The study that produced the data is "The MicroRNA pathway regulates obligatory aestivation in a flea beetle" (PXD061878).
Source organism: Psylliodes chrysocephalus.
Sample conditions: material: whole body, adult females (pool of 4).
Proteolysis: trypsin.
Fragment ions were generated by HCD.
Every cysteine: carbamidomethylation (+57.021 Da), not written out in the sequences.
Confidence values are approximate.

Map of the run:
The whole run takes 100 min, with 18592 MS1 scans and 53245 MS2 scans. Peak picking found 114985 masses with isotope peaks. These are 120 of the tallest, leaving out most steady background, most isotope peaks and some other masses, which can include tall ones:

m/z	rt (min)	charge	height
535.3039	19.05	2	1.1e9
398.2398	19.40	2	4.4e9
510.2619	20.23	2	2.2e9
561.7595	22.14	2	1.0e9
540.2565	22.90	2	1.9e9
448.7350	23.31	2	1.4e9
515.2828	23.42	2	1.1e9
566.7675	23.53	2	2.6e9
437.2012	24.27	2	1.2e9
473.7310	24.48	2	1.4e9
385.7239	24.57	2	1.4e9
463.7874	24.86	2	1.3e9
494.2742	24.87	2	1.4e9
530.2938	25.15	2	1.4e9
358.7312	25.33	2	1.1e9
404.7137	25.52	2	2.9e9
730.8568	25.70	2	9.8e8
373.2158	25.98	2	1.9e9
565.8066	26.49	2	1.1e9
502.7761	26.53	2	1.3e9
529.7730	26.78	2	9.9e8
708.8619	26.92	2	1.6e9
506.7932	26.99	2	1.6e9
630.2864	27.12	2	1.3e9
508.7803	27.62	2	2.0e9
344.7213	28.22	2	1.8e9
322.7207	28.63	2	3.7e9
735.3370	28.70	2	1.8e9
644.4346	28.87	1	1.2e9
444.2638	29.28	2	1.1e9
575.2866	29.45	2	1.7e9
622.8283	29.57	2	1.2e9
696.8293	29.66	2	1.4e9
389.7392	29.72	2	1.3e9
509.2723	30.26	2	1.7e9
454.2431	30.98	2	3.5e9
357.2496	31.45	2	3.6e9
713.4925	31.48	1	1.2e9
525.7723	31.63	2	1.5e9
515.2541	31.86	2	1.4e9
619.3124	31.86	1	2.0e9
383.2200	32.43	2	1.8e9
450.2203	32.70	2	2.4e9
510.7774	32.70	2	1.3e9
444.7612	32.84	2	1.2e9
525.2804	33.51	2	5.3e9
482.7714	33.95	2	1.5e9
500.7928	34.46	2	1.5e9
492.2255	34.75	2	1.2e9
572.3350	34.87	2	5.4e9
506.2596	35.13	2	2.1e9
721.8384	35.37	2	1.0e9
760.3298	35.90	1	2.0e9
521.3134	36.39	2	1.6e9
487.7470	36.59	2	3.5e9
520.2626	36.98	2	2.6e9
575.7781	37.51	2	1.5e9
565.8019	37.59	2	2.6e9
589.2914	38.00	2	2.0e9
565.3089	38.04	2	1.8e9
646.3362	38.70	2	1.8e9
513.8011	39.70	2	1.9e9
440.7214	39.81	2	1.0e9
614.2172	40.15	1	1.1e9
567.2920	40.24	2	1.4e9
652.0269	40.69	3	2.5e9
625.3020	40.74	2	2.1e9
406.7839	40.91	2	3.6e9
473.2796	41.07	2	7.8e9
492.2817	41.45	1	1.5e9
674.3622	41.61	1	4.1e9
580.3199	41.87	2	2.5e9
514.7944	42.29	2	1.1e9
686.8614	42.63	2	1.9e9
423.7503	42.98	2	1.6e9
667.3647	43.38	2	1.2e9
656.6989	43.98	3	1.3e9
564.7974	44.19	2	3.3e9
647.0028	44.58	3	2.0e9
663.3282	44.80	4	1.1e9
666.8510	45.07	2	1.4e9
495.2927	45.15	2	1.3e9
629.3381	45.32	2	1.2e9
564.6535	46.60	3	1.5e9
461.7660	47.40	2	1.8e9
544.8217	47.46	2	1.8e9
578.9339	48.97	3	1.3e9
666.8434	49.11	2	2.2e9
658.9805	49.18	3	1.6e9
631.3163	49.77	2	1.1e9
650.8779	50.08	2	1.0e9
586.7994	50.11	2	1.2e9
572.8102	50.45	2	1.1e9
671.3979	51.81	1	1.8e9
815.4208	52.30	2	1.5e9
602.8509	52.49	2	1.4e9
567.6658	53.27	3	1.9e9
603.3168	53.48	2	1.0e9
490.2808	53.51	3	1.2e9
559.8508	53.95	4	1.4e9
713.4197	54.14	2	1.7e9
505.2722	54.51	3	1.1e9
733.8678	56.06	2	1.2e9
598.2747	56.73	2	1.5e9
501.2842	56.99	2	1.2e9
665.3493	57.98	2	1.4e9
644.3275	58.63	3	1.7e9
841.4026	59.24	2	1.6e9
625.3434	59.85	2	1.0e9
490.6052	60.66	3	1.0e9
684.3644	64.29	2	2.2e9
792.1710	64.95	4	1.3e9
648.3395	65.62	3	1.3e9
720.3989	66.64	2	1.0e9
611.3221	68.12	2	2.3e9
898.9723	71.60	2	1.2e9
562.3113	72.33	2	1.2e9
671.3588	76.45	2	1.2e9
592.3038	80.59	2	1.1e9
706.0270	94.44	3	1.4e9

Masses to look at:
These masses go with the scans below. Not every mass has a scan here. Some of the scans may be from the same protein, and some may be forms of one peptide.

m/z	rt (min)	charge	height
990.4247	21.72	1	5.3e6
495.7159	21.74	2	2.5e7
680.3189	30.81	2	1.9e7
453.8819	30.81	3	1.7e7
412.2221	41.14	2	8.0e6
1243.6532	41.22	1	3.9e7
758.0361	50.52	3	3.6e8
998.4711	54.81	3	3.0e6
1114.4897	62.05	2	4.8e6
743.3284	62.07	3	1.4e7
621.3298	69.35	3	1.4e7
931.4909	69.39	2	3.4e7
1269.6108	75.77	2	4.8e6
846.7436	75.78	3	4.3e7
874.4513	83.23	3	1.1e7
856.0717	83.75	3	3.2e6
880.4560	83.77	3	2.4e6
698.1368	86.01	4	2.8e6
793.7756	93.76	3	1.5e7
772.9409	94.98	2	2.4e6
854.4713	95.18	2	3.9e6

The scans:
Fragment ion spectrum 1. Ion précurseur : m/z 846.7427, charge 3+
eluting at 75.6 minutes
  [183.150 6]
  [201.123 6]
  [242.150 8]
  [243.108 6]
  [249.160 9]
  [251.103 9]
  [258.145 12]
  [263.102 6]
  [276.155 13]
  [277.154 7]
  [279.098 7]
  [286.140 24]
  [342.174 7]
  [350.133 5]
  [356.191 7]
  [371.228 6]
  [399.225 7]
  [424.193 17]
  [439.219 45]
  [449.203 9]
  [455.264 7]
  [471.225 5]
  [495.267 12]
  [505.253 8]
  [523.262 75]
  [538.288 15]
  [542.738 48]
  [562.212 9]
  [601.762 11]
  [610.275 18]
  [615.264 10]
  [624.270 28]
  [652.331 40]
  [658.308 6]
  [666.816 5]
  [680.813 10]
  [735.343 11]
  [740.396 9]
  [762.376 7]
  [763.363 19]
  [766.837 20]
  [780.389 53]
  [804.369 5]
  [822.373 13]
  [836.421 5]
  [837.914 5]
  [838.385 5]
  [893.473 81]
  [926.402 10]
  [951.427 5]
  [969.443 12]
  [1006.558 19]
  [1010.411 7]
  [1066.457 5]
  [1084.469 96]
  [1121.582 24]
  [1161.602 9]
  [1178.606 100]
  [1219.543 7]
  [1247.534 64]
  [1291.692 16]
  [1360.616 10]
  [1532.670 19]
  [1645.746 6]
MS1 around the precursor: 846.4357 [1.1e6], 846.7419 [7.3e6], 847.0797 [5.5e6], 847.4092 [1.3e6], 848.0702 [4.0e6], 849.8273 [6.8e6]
Sequence: SAGAHVPDSFDYLGDIIQNVYEK
Confidence in the match: 99%
Next best: none in contention
Explained peaks: 1178.606 (y10+), 1084.469 (b11+), 893.473 (y7+), 523.262 (b6+), 1247.534 (b12+), 780.389 (y6+), 542.738 (b11++), 439.219 (y3+), 652.331 (y5+), 624.270 (b12++), 1121.582 (y9+), 286.140 (internal LGD), 766.837 (b15++), 763.363 (y6-NH3+), 1006.558 (y8+), 1532.670 (b15+), 424.193 (b5+), 1291.692 (y11+), 538.288 (y4+), 822.373 (b9+), 276.155 (y2+), 258.145 (y2-H2O+), 495.267 (y8-NH3++), 969.443 (b10+), 735.343 (b8+), 1360.616 (b13+), 680.813 (b13++), 615.264 (b12-H2O++), 251.103 (internal DY-CO), 449.203 (internal DYLG), 562.212 (internal PDSFD), 249.160 (internal YL-CO), 242.150 (internal IQ), 505.253 (b6-H2O+), 356.191 (internal IQN), 399.225 (internal LGDI), 1219.543 (a12+), 279.098 (internal DY), 455.264 (internal IQNV), 762.376 (y6-H2O+), 277.154 (internal YL), 263.102 (internal FD), 243.108 (internal QN), 1645.746 (b16+), 804.369 (b9-H2O+), 1066.457 (b11-H2O+), 951.427 (b10-H2O+), 350.133 (internal DSF)

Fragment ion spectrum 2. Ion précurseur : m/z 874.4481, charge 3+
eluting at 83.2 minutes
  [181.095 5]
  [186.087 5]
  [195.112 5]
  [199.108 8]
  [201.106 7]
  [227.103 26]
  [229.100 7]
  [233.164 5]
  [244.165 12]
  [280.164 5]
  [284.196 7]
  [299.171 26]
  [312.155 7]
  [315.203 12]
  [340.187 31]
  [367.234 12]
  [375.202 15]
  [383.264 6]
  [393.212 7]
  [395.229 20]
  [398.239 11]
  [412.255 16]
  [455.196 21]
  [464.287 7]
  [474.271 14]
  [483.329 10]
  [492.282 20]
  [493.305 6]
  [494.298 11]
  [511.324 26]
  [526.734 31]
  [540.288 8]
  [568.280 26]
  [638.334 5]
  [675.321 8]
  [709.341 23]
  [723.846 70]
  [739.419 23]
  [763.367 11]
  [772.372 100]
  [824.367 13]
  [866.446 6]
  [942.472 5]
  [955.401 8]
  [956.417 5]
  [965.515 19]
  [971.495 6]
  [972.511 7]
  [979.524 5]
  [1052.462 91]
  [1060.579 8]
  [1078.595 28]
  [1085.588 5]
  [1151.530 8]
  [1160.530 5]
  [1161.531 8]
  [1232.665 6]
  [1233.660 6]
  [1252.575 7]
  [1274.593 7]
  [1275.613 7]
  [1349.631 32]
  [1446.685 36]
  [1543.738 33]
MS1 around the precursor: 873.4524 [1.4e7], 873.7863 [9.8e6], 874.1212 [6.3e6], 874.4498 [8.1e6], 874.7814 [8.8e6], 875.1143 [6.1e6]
Sequence: QGIIVPMPELPPPTVPMDYNWAR
Confidence in the match: 99%
Next best: none in contention
Explained peaks: 772.372 (y13++), 1052.462 (y8+), 723.846 (y12++), 1446.685 (y12+), 1543.738 (y13+), 1349.631 (y11+), 526.734 (y8++), 340.187 (internal PEL), 1078.595 (b10+), 568.280 (internal PMPEL), 299.171 (b3+), 227.103 (internal PE), 511.324 (b5+), 709.341 (y5+), 739.419 (b7+), 455.196 (internal PMPE), 492.282 (internal PPPTV), 395.229 (b4-NH3+), 965.515 (b9+), 412.255 (b4+), 824.367 (y6+), 763.367 (y13-H2O++), 494.298 (b5-NH3+), 483.329 (a5+), 675.321 (y11++), 1151.530 (y9+), 199.108 (internal PT), 955.401 (y7+), 1060.579 (b10-H2O+), 284.196 (internal GII), 393.212 (internal PPPT), 229.100 (internal PM), 1252.575 (y10+), 201.106 (internal PM-CO), 383.264 (internal GIIV), 181.095 (internal PT-H2O), 186.087 (b2+), 195.112 (internal PP)

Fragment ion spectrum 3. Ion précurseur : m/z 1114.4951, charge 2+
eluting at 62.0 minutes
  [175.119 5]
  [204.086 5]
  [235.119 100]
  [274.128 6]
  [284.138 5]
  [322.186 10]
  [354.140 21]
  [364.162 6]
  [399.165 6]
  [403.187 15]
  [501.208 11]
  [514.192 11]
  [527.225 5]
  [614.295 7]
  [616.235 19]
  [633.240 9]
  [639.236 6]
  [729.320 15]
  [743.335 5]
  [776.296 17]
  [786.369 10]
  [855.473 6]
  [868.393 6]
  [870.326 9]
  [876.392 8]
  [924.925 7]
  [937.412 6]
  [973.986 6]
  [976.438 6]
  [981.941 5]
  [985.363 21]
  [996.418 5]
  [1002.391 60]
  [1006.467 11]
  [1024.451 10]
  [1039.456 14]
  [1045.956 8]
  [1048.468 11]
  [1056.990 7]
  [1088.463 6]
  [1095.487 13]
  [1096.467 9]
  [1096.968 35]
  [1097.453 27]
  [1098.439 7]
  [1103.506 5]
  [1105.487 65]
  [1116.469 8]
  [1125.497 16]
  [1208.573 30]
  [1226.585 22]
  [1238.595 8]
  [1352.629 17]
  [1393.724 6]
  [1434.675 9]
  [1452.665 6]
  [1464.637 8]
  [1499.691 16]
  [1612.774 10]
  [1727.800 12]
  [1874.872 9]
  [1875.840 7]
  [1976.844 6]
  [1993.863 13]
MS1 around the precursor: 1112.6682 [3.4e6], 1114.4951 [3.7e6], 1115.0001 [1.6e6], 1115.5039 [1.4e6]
Sequence: HPWDDISYVLPEHYNNDN
Confidence in the match: 90%
Next best: none in contention
Explained peaks: 235.119 (b2+), 1105.487 (precursor-H2O++), 1002.391 (y8+), 1208.573 (b10-H2O+), 1226.585 (b10+), 985.363 (y8-NH3+), 776.296 (y6+), 403.187 (b3-H2O+), 1039.456 (b17-H2O++), 1095.487 (b9-H2O+), 1993.863 (y16+), 514.192 (internal PWDD), 1048.468 (b17++), 786.369 (b13-H2O++), 1434.675 (b12-H2O+), 633.240 (b5-H2O+), 1045.956 (y17++), 1464.637 (y12+), 1098.439 (y9-NH3+), 924.925 (b15-H2O++), 364.162 (internal PEH), 1976.844 (y16-NH3+), 399.165 (internal PWD), 1452.665 (b12+), 639.236 (y5+), 996.418 (b8-H2O+), 981.941 (b16-H2O++), 527.225 (internal PEHY), 284.138 (internal PW)

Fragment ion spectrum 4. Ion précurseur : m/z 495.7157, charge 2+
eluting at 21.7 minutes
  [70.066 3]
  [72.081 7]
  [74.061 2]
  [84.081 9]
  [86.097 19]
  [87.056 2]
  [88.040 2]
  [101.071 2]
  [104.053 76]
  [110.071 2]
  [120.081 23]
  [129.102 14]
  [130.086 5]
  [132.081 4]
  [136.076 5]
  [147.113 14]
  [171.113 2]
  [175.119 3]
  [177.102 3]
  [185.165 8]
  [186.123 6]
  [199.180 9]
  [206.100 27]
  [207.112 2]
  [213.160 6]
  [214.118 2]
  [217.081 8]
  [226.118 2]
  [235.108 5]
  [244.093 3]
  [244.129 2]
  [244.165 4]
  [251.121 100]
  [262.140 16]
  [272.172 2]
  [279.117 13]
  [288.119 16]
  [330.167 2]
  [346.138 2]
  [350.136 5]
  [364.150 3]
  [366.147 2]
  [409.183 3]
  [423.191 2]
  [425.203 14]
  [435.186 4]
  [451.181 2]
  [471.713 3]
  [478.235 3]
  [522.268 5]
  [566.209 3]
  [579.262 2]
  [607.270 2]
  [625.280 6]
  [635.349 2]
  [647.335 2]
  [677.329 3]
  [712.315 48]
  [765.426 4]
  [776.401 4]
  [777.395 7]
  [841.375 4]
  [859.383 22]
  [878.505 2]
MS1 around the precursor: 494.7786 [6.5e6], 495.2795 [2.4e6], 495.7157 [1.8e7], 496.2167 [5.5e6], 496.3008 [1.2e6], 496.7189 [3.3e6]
Sequence: MFSEAYDK
Confidence in the match: 99%
Next best: none in contention
Explained peaks: 251.121 (a2+), 104.053 (M immonium), 712.315 (y6+), 120.081 (F immonium), 859.383 (y7+), 262.140 (y2+), 288.119 (internal SEA), 129.102 (y1-H2O+), 425.203 (y3+), 147.113 (y1+), 279.117 (b2+), 84.081 (K-NH3 immonium), 217.081 (internal SE), 625.280 (y5+), 130.086 (y1-NH3+), 136.076 (Y immonium), 235.108 (internal FS), 350.136 (internal AYD), 435.186 (internal FSEA), 841.375 (y7-H2O+), 364.150 (internal FSE), 346.138 (internal FSE-H2O), 88.040 (D immonium), 366.147 (b3+), 207.112 (internal FS-CO), 607.270 (y5-H2O+), 451.181 (internal SEAY), 244.129 (y2-H2O+)

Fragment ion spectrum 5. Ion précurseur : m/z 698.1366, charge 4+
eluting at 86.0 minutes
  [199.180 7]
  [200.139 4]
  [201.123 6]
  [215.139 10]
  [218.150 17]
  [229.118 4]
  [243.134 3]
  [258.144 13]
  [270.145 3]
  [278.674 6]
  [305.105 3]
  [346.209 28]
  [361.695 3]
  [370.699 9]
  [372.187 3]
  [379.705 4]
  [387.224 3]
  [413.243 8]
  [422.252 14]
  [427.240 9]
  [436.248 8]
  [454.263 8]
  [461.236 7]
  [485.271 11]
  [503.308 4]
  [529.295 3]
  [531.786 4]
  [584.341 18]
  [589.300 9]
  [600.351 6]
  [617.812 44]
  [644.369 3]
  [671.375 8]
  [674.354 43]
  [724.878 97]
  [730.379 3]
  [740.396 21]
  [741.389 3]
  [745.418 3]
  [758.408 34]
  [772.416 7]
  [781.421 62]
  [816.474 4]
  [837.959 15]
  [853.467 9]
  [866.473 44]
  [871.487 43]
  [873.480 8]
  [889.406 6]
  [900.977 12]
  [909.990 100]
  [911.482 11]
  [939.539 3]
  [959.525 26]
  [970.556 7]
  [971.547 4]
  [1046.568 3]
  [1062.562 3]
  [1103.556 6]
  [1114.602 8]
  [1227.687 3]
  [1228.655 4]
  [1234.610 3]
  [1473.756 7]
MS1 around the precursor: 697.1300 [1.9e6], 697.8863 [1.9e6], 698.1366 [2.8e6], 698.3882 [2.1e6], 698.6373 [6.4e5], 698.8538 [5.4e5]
Sequence: AGKDLVSSLVSGLLTIGDRFGGALDGAAK at M+1
Confidence in the match: 99%
Next best: none in contention
Explained peaks: 909.990 (y19++), 724.878 (y15++), 781.421 (y16++), 866.473 (y18++), 617.812 (y13++), 674.354 (y14++), 871.487 (b9+), 758.408 (b8+), 346.209 (y4+), 959.525 (y20++), 740.396 (b8-H2O+), 584.341 (b6+), 218.150 (y2+), 837.959 (y17++), 258.144 (internal SGL), 900.977 (y19-H2O++), 485.271 (b5+), 215.139 (internal LT), 370.699 (b8-H2O++), 427.240 (b9-H2O++), 589.300 (y12++), 436.248 (b9++), 1114.602 (b12+), 671.375 (b7+), 970.556 (b10+), 772.416 (y16-H2O++), 461.236 (y5+), 201.123 (y2-NH3+), 531.786 (y11++), 229.118 (internal DL), 379.705 (b8++), 200.139 (y2-H2O+), 372.187 (b4+), 529.295 (b11++), 1234.610 (y13+), 1062.562 (y11+), 1227.687 (b13+), 387.224 (internal LVSS)

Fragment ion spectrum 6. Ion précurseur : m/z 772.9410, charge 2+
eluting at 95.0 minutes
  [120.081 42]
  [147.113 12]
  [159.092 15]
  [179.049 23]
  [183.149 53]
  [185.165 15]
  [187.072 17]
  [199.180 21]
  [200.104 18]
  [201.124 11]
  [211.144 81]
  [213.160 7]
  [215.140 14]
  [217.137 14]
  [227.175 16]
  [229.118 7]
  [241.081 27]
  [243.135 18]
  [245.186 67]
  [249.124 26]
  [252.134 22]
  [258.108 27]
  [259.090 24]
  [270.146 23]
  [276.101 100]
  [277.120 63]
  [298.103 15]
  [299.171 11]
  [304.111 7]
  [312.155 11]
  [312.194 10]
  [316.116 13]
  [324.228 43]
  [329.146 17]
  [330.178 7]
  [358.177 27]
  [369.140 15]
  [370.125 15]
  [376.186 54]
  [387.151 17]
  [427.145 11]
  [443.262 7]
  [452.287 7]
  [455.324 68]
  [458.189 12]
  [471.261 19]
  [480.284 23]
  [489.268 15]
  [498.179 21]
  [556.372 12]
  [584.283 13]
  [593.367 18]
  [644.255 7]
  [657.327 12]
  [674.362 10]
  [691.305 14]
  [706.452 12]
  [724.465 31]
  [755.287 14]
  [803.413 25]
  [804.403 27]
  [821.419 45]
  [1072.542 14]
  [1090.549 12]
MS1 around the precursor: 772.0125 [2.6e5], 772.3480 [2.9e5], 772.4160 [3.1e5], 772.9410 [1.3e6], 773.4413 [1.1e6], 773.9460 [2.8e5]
Sequence: EFVIANFPATPLLL
Confidence in the match: 99%
Next best: none in contention
Explained peaks: 455.324 (y4+), 245.186 (y2+), 277.120 (b2+), 376.186 (b3+), 821.419 (b7+), 324.228 (internal PLL), 120.081 (F immonium), 724.465 (y7+), 358.177 (b3-H2O+), 804.403 (b7-NH3+), 249.124 (a2+), 803.413 (b7-H2O+), 480.284 (internal PATPL), 270.146 (internal PAT), 252.134 (internal PAT-H2O), 471.261 (b4-H2O+), 593.367 (internal PATPLL), 227.175 (y2-H2O+), 489.268 (b4+), 1072.542 (b10-H2O+), 706.452 (y7-H2O+), 1090.549 (b10+), 657.327 (b6-NH3+), 556.372 (y5+), 299.171 (internal IAN), 312.194 (internal TPL), 674.362 (b6+)

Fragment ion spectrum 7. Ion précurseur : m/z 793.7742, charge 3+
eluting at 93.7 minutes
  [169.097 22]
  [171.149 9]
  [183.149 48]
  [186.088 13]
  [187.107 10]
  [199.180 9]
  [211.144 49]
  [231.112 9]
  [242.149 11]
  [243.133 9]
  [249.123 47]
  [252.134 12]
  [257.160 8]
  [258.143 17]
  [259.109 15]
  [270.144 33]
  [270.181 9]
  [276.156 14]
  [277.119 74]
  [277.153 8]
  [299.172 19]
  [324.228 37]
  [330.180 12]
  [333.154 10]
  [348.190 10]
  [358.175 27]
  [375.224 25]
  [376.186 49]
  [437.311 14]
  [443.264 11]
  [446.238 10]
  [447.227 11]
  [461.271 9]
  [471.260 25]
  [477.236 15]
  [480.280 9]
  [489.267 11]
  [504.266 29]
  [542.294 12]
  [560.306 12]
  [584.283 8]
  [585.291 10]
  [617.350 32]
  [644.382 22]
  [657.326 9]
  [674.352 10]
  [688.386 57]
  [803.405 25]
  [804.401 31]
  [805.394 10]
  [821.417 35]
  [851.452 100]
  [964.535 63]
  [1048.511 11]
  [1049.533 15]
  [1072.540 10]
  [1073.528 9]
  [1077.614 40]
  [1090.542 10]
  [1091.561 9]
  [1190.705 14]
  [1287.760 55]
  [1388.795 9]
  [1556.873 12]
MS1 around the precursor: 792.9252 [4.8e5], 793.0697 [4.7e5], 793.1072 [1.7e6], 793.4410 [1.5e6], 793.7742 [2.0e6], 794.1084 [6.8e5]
Sequence: EFVIANFPATPLLLYALEVEK at M+2
Confidence in the match: 99%
Next best: none in contention
Explained peaks: 851.452 (y7+), 277.119 (b2+), 964.535 (y8+), 688.386 (y6+), 1287.760 (y11+), 211.144 (internal PL), 376.186 (b3+), 183.149 (internal PL-CO), 249.123 (a2+), 1077.614 (y9+), 324.228 (internal PLL), 821.417 (b7+), 270.144 (internal PAT), 617.350 (y5+), 804.401 (b7-NH3+), 504.266 (y4+), 358.175 (b3-H2O+), 803.405 (b7-H2O+), 375.224 (y3+), 471.260 (b4-H2O+), 169.097 (internal PA), 644.382 (y11++), 299.172 (internal IAN), 258.143 (y2-H2O+), 477.236 (internal YALE), 259.109 (b2-H2O+), 1190.705 (y10+), 276.156 (y2+), 437.311 (internal PLLL), 186.088 (internal AN), 1556.873 (y14+), 560.306 (b5+), 252.134 (internal PAT-H2O), 542.294 (b5-H2O+), 489.267 (b4+), 674.352 (b6+), 1072.540 (b10-H2O+), 348.190 (a3+), 446.238 (internal IANF), 333.154 (internal ANF), 1090.542 (b10+), 657.326 (b6-NH3+), 1073.528 (b10-NH3+), 243.133 (internal LE), 1388.795 (y12+), 480.280 (internal PATPL), 277.153 (internal LY)

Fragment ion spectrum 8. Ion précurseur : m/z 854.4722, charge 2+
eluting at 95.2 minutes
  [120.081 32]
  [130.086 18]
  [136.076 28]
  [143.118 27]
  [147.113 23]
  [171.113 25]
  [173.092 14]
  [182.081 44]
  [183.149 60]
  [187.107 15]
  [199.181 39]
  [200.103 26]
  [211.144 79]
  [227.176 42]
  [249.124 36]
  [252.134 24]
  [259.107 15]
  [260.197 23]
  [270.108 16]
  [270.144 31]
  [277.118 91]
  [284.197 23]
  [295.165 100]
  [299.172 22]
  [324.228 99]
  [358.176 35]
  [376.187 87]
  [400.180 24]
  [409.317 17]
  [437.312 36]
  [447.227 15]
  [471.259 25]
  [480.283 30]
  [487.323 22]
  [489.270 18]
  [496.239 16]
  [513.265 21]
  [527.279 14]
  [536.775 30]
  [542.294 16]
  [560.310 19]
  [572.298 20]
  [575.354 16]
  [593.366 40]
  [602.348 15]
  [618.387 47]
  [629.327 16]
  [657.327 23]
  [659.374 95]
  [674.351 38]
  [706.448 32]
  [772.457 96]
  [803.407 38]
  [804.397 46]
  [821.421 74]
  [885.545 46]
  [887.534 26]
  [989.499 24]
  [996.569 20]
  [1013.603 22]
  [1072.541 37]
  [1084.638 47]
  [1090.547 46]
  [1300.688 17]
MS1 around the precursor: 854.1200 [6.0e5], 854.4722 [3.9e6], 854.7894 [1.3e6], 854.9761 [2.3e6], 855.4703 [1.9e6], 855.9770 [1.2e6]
Relative to scan 6, this peptide measures about 163.06 Da heavier. Shared peaks include scan 6's b2+, b3+, b4+, b6+, b7+ and b10+. Shifted by that mass: scan 6's y4+ to 618.387 (y5+ here).
Sequence: EFVIANFPATPLLLY
Confidence in the match: 99%
Next best: none in contention
Explained peaks: 295.165 (y2+), 324.228 (internal PLL), 772.457 (y7-H2O+), 277.118 (b2+), 376.187 (b3+), 211.144 (internal PL), 821.421 (b7+), 183.149 (internal PL-CO), 618.387 (y5+), 804.397 (b7-NH3+), 1090.547 (b10+), 182.081 (y1+), 227.176 (internal LL), 593.366 (internal PATPLL), 199.181 (internal LL-CO), 803.407 (b7-H2O+), 674.351 (b6+), 1072.541 (b10-H2O+), 249.124 (a2+), 437.312 (internal PLLL), 358.176 (b3-H2O+), 120.081 (F immonium), 270.144 (internal PAT), 480.283 (internal PATPL), 136.076 (Y immonium), 471.259 (b4-H2O+), 252.134 (internal PAT-H2O), 657.327 (b6-NH3+), 284.197 (internal VIA), 299.172 (internal IAN), 560.310 (b5+), 489.270 (b4+), 1300.688 (b12+), 542.294 (b5-H2O+), 259.107 (b2-H2O+), 173.092 (internal AT)

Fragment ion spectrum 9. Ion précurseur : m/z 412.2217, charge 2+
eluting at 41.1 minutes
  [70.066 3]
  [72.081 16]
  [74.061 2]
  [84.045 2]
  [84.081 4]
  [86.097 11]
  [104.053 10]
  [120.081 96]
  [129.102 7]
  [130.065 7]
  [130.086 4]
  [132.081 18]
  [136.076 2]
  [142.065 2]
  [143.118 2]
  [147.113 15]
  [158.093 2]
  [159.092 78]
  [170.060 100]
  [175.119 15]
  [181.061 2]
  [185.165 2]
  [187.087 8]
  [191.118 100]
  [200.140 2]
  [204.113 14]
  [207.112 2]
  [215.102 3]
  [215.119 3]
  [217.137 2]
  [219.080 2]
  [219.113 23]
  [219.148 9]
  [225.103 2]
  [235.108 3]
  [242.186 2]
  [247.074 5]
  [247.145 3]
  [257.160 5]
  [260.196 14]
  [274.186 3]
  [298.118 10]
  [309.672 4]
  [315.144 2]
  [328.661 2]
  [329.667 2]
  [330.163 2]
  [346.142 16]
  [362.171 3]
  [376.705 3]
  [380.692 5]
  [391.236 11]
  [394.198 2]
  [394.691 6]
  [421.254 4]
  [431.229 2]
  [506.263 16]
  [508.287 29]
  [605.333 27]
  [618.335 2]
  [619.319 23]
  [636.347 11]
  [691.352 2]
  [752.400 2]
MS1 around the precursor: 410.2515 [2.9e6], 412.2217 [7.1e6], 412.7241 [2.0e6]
Sequence: AFVDMLK
Confidence in the match: 99%
Next best: none in contention
Explained peaks: 191.118 (a2+), 120.081 (F immonium), 605.333 (y5+), 219.113 (b2+), 506.263 (y4+), 72.081 (V immonium), 346.142 (internal VDM), 147.113 (y1+), 260.196 (y2+), 391.236 (y3+), 86.097 (L/I immonium), 104.053 (M immonium), 219.148 (internal FV-CO), 129.102 (y1-H2O+), 247.074 (internal DM), 130.086 (y1-NH3+), 84.081 (K-NH3 immonium), 376.705 (y6++), 362.171 (internal FVD), 247.145 (internal FV), 215.102 (internal VD), 242.186 (y2-H2O+), 752.400 (y6+), 219.080 (internal DM-CO)

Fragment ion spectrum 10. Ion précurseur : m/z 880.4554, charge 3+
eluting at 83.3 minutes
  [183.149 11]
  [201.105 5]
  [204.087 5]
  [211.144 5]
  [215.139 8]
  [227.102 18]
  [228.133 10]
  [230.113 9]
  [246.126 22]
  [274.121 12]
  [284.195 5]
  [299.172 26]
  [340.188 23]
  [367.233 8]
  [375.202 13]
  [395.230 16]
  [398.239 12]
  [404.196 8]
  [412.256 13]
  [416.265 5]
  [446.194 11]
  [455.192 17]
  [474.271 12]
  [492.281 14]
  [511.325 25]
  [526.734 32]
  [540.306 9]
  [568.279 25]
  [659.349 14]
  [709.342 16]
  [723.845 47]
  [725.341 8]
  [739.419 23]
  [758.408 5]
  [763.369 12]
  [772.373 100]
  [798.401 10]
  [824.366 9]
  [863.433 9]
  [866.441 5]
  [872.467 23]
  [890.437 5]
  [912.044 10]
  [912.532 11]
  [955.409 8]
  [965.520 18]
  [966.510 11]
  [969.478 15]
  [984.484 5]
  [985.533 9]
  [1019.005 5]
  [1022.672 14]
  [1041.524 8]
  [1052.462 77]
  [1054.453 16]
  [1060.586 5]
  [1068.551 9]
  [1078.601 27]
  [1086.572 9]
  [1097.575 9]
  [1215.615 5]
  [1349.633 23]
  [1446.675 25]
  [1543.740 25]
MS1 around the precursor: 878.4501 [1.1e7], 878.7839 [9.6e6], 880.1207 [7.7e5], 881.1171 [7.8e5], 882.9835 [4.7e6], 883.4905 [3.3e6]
Sequence: QGIIVPM[Oxidation]PELPPPTVPMDYNWAR at M+2
Confidence in the match: 70%
Next best: QGIIVPMPELP[Oxidation]PPTVPMDYNWAR at M+2 (prob. 10%); QGIIVPMP[Oxidation]ELPPPTVPMDYNWAR at M+2 (prob. 10%)
The fragments leave the site open.
Explained peaks (first sequence): 772.373 (y13++), 1052.462 (y8+), 723.845 (y12++), 526.734 (y8++), 299.172 (b3+), 1446.675 (y12+), 511.325 (b5+), 1543.740 (y13+), 340.188 (internal PEL), 1349.633 (y11+), 227.102 (internal PE), 709.342 (y5+), 395.230 (b4-NH3+), 492.281 (internal PPPTV), 412.256 (b4+), 763.369 (y13-H2O++), 183.149 (internal LP-CO), 824.366 (y6+), 955.409 (y7+), 284.195 (internal GII), 211.144 (internal LP)

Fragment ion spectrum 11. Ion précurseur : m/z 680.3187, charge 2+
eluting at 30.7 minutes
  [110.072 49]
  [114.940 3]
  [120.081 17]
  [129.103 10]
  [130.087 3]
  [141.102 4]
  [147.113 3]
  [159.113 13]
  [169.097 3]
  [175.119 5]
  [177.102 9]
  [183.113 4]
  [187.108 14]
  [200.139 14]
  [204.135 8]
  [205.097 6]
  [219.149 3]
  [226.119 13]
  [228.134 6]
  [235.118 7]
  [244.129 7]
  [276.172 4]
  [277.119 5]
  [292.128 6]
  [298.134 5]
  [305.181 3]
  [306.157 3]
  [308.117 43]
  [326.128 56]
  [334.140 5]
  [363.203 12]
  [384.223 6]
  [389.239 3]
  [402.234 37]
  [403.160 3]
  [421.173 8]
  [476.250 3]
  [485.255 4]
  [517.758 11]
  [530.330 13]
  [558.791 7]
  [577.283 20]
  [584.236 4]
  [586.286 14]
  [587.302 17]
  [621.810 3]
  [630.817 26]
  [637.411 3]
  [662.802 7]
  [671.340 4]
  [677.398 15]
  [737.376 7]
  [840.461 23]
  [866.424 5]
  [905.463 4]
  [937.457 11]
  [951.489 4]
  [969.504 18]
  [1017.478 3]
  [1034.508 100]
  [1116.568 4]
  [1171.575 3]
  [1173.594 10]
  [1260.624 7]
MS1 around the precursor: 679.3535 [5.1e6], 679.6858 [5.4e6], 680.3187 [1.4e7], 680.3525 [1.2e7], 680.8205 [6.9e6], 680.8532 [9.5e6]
Sequence: GMHPAEFVNAMR
Confidence in the match: 99%
Next best: none in contention
Explained peaks: 1034.508 (y9+), 326.128 (b3+), 110.072 (H immonium), 308.117 (b3-H2O+), 577.283 (y10-H2O++), 120.081 (F immonium), 586.286 (y10++), 517.758 (y9++), 937.457 (y8+), 737.376 (y6+), 235.118 (internal HP), 866.424 (y7+), 277.119 (internal EF), 298.134 (a3+), 175.119 (y1+), 141.102 (internal PA-CO), 169.097 (internal PA), 306.157 (y2+), 1171.575 (y10+), 1017.478 (y9-NH3+)
Likely also present: VSGFEYFKPTGK (2+), giving 147.113 (y1+), 187.108 (b2+), 204.135 (y2+), 244.129 (b3+), 305.181 (y3+), 402.234 (y4+), 530.330 (y5+), 677.398 (y6+), 840.461 (y7+), 969.504 (y8+), 1116.568 (y9+), 1173.594 (y10+), 1260.624 (y11+)

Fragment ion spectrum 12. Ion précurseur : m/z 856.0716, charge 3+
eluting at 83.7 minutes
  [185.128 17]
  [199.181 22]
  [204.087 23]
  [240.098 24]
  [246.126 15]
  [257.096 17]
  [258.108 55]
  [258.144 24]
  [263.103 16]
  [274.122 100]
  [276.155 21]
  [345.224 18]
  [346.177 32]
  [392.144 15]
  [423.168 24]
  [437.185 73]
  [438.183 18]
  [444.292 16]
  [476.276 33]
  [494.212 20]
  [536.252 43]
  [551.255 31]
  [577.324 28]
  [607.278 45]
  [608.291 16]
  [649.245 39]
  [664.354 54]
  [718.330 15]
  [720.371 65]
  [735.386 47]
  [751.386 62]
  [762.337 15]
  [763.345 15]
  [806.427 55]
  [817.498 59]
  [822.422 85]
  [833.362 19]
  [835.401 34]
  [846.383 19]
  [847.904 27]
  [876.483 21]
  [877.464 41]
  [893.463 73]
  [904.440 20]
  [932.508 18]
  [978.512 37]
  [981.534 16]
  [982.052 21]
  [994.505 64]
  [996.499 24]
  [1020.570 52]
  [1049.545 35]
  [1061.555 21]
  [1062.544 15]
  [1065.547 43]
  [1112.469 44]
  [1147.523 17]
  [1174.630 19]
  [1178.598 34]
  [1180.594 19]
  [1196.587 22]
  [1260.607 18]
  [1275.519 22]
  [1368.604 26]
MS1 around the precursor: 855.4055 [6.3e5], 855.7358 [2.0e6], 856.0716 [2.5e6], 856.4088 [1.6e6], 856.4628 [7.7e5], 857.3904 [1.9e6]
Sequence: S[Formyl]AGAHVPDSFDYLGDIIQNVYEK
Confidence in the match: 30%
Next best: [Formyl]-SAGAHVPDSFDYLGDIIQNVYEK (prob. 5%); something else (prob. 65%)
The fragments leave the site open.
Explained peaks (first sequence): 893.463 (y7+), 1112.469 (b11+), 1178.598 (y10+), 551.255 (b6+), 258.144 (y2-H2O+), 1275.519 (b12+), 276.155 (y2+), 763.345 (b8+)

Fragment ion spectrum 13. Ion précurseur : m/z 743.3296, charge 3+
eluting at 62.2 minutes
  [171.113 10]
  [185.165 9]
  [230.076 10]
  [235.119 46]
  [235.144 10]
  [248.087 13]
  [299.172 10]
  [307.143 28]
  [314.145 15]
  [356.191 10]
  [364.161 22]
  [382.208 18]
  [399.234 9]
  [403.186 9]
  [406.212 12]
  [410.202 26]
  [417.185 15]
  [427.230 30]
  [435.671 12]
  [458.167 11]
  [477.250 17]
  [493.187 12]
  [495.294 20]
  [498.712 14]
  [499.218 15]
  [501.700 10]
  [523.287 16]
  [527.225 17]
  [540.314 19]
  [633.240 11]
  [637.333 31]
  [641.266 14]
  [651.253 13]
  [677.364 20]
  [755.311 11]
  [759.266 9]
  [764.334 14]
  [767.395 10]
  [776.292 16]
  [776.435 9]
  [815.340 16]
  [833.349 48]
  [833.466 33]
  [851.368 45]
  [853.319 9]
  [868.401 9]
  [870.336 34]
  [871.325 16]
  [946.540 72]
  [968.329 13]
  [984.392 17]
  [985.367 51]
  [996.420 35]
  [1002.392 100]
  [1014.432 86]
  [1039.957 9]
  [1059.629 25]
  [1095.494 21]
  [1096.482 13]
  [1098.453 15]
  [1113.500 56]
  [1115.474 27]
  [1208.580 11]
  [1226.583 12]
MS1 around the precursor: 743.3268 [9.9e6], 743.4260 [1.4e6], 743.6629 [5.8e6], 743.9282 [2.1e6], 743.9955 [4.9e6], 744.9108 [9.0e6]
The same neutral mass as scan 3, at another charge and at about the same time. Shared peaks include that scan's b2+, b10+, y6+ and y8+.
Sequence: HPWDDISYVLPEHYNNDN
Confidence in the match: 99%
Next best: none in contention
Explained peaks: 1002.392 (y8+), 1014.432 (b8+), 1113.500 (b9+), 985.367 (y8-NH3+), 833.349 (b7-H2O+), 235.119 (b2+), 851.368 (b7+), 996.420 (b8-H2O+), 1115.474 (y9+), 364.161 (internal PEH), 1095.494 (b9-H2O+), 527.225 (internal PEHY), 776.292 (y6+), 417.185 (b7-H2O++), 1098.453 (y9-NH3+), 499.218 (b8-H2O++ 13C), 498.712 (b8-H2O++), 764.334 (b6+), 641.266 (internal PEHYN), 651.253 (b5+), 248.087 (y2+), 1226.583 (b10+), 493.187 (y8-NH3++), 633.240 (b5-H2O+), 458.167 (y4-H2O+), 755.311 (internal PEHYNN), 1208.580 (b10-H2O+), 501.700 (y8++), 230.076 (y2-H2O+), 1039.957 (b17-NH3++), 759.266 (y6-NH3+), 403.186 (b3-H2O+)

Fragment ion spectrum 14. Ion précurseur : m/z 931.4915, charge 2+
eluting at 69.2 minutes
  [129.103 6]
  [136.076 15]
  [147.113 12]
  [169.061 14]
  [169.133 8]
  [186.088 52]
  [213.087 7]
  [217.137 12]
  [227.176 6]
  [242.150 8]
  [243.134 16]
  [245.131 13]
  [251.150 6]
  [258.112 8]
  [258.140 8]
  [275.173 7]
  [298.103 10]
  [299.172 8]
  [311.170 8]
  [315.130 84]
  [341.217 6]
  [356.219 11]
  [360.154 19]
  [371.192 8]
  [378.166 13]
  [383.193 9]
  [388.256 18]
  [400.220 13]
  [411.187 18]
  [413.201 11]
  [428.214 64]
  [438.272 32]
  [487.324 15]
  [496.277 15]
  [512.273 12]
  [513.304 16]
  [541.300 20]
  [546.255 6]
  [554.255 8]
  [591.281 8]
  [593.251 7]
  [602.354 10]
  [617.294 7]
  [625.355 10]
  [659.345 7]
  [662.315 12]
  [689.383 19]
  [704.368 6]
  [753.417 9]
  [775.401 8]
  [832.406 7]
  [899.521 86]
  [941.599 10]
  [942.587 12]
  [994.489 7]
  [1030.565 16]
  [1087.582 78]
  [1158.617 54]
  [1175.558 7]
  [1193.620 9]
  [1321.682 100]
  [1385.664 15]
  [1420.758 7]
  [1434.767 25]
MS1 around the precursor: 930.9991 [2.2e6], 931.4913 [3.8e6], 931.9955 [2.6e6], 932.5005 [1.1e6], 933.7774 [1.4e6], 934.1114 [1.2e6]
Sequence: GQELIYAGMPISDVLQK
Confidence in the match: 99%
Next best: none in contention
Explained peaks: 1321.682 (y12+), 899.521 (y8+), 315.130 (b3+), 1087.582 (y10+), 428.214 (b4+), 1158.617 (y11+), 186.088 (b2+), 1434.767 (y13+), 541.300 (b5+), 689.383 (y6+), 388.256 (y3+), 411.187 (b4-NH3+), 1030.565 (y9+), 513.304 (a5+), 243.134 (internal EL), 487.324 (y4+), 136.076 (Y immonium), 169.061 (b2-NH3+), 400.220 (a4+), 147.113 (y1+), 512.273 (internal PISDV), 413.201 (internal PISD), 356.219 (internal ELI), 298.103 (b3-NH3+), 625.355 (internal PISDVL), 602.354 (y5+), 371.192 (internal QEL), 242.150 (internal LQ), 775.401 (b7+), 275.173 (y2+), 129.103 (y1-H2O+), 341.217 (internal VLQ), 227.176 (internal LI), 704.368 (b6+)

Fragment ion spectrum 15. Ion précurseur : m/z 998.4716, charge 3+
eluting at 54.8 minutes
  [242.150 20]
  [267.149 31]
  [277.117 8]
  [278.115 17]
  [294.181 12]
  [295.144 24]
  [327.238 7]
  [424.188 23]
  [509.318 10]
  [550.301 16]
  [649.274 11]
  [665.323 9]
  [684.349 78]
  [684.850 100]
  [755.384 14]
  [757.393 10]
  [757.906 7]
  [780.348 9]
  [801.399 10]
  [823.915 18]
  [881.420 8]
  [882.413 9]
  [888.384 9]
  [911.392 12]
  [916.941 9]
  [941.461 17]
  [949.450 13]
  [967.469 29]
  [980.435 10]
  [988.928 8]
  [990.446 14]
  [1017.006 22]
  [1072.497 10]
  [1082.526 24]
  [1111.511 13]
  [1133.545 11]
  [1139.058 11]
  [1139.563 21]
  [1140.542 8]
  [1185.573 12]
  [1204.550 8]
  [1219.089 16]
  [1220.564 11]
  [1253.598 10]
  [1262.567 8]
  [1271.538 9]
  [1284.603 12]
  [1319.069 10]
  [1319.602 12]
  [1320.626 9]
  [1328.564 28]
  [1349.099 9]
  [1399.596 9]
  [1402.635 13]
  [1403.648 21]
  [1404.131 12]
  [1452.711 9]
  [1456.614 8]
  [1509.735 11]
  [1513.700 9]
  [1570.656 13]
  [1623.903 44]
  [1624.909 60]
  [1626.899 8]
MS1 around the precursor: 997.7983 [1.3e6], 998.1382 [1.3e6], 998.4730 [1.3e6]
Sequence: FFEMCLMVTADHGPAVSGAHNTIVCAR at M+2
Confidence in the match: 90%
Next best: none in contention
Explained peaks: 267.149 (a2+), 967.469 (y19++), 1082.526 (y21++), 295.144 (b2+), 424.188 (b3+), 1017.006 (y20++), 1139.563 (y22++ 13C), 823.915 (y16++), 1219.089 (y23++), 755.384 (y15++), 1185.573 (y11+), 1284.603 (y24++), 1139.058 (y22++), 1509.735 (y15+), 916.941 (y18++), 1349.099 (y25++), 1452.711 (y14+), 881.420 (y17++)

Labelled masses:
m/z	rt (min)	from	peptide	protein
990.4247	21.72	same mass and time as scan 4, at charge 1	MFSEAYDK	ATP-citrate synthase (A0A9P0CK62)
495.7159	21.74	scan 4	MFSEAYDK	ATP-citrate synthase (A0A9P0CK62)
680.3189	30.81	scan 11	GMHPAEFVNAMR	ATP-citrate synthase (A0A9P0CK62)
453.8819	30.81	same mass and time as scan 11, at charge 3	GMHPAEFVNAMR	ATP-citrate synthase (A0A9P0CK62)
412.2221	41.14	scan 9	AFVDMLK	ATP-citrate synthase (A0A9P0CK62)
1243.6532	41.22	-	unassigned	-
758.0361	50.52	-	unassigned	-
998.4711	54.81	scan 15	FFEMCLMVTADHGPAVSGAHNTIVCAR at M+2	ATP-citrate synthase (A0A9P0CK62)
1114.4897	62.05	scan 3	HPWDDISYVLPEHYNNDN	ATP-citrate synthase (A0A9P0CK62)
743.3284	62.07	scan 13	HPWDDISYVLPEHYNNDN	ATP-citrate synthase (A0A9P0CK62)
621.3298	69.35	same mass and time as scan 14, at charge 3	GQELIYAGMPISDVLQK	ATP-citrate synthase (A0A9P0CK62)
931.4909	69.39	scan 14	GQELIYAGMPISDVLQK	ATP-citrate synthase (A0A9P0CK62)
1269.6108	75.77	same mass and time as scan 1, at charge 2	SAGAHVPDSFDYLGDIIQNVYEK	ATP-citrate synthase (A0A9P0CK62)
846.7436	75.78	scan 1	SAGAHVPDSFDYLGDIIQNVYEK	ATP-citrate synthase (A0A9P0CK62)
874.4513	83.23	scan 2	QGIIVPMPELPPPTVPMDYNWAR	ATP-citrate synthase (A0A9P0CK62)
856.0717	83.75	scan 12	S[Formyl]AGAHVPDSFDYLGDIIQNVYEK (only a guess)	ATP-citrate synthase (A0A9P0CK62), if the peptide is right
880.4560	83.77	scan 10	QGIIVPM[Oxidation]PELPPPTVPMDYNWAR at M+2 (site uncertain)	ATP-citrate synthase (A0A9P0CK62)
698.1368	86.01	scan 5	AGKDLVSSLVSGLLTIGDRFGGALDGAAK at M+1	ATP-citrate synthase (A0A9P0CK62)
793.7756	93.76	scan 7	EFVIANFPATPLLLYALEVEK at M+2	ATP-citrate synthase (A0A9P0CK62)
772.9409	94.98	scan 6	EFVIANFPATPLLL	ATP-citrate synthase (A0A9P0CK62)
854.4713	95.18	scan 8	EFVIANFPATPLLLY	ATP-citrate synthase (A0A9P0CK62)

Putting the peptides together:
- Scans 1, 2, 3, 4, 5, 6, 7, 8, 9, 10, 11, 13, 14 and 15: 12 peptides of ATP-citrate synthase (PSYICH_LOCUS3022, A0A9P0CK62). These scans cover residues 779-801, 805-827, 847-863, 887-962, 990-1010, 1030-1036 and 1084-1101 of its 1101 residues. Scan 12 may belong here too.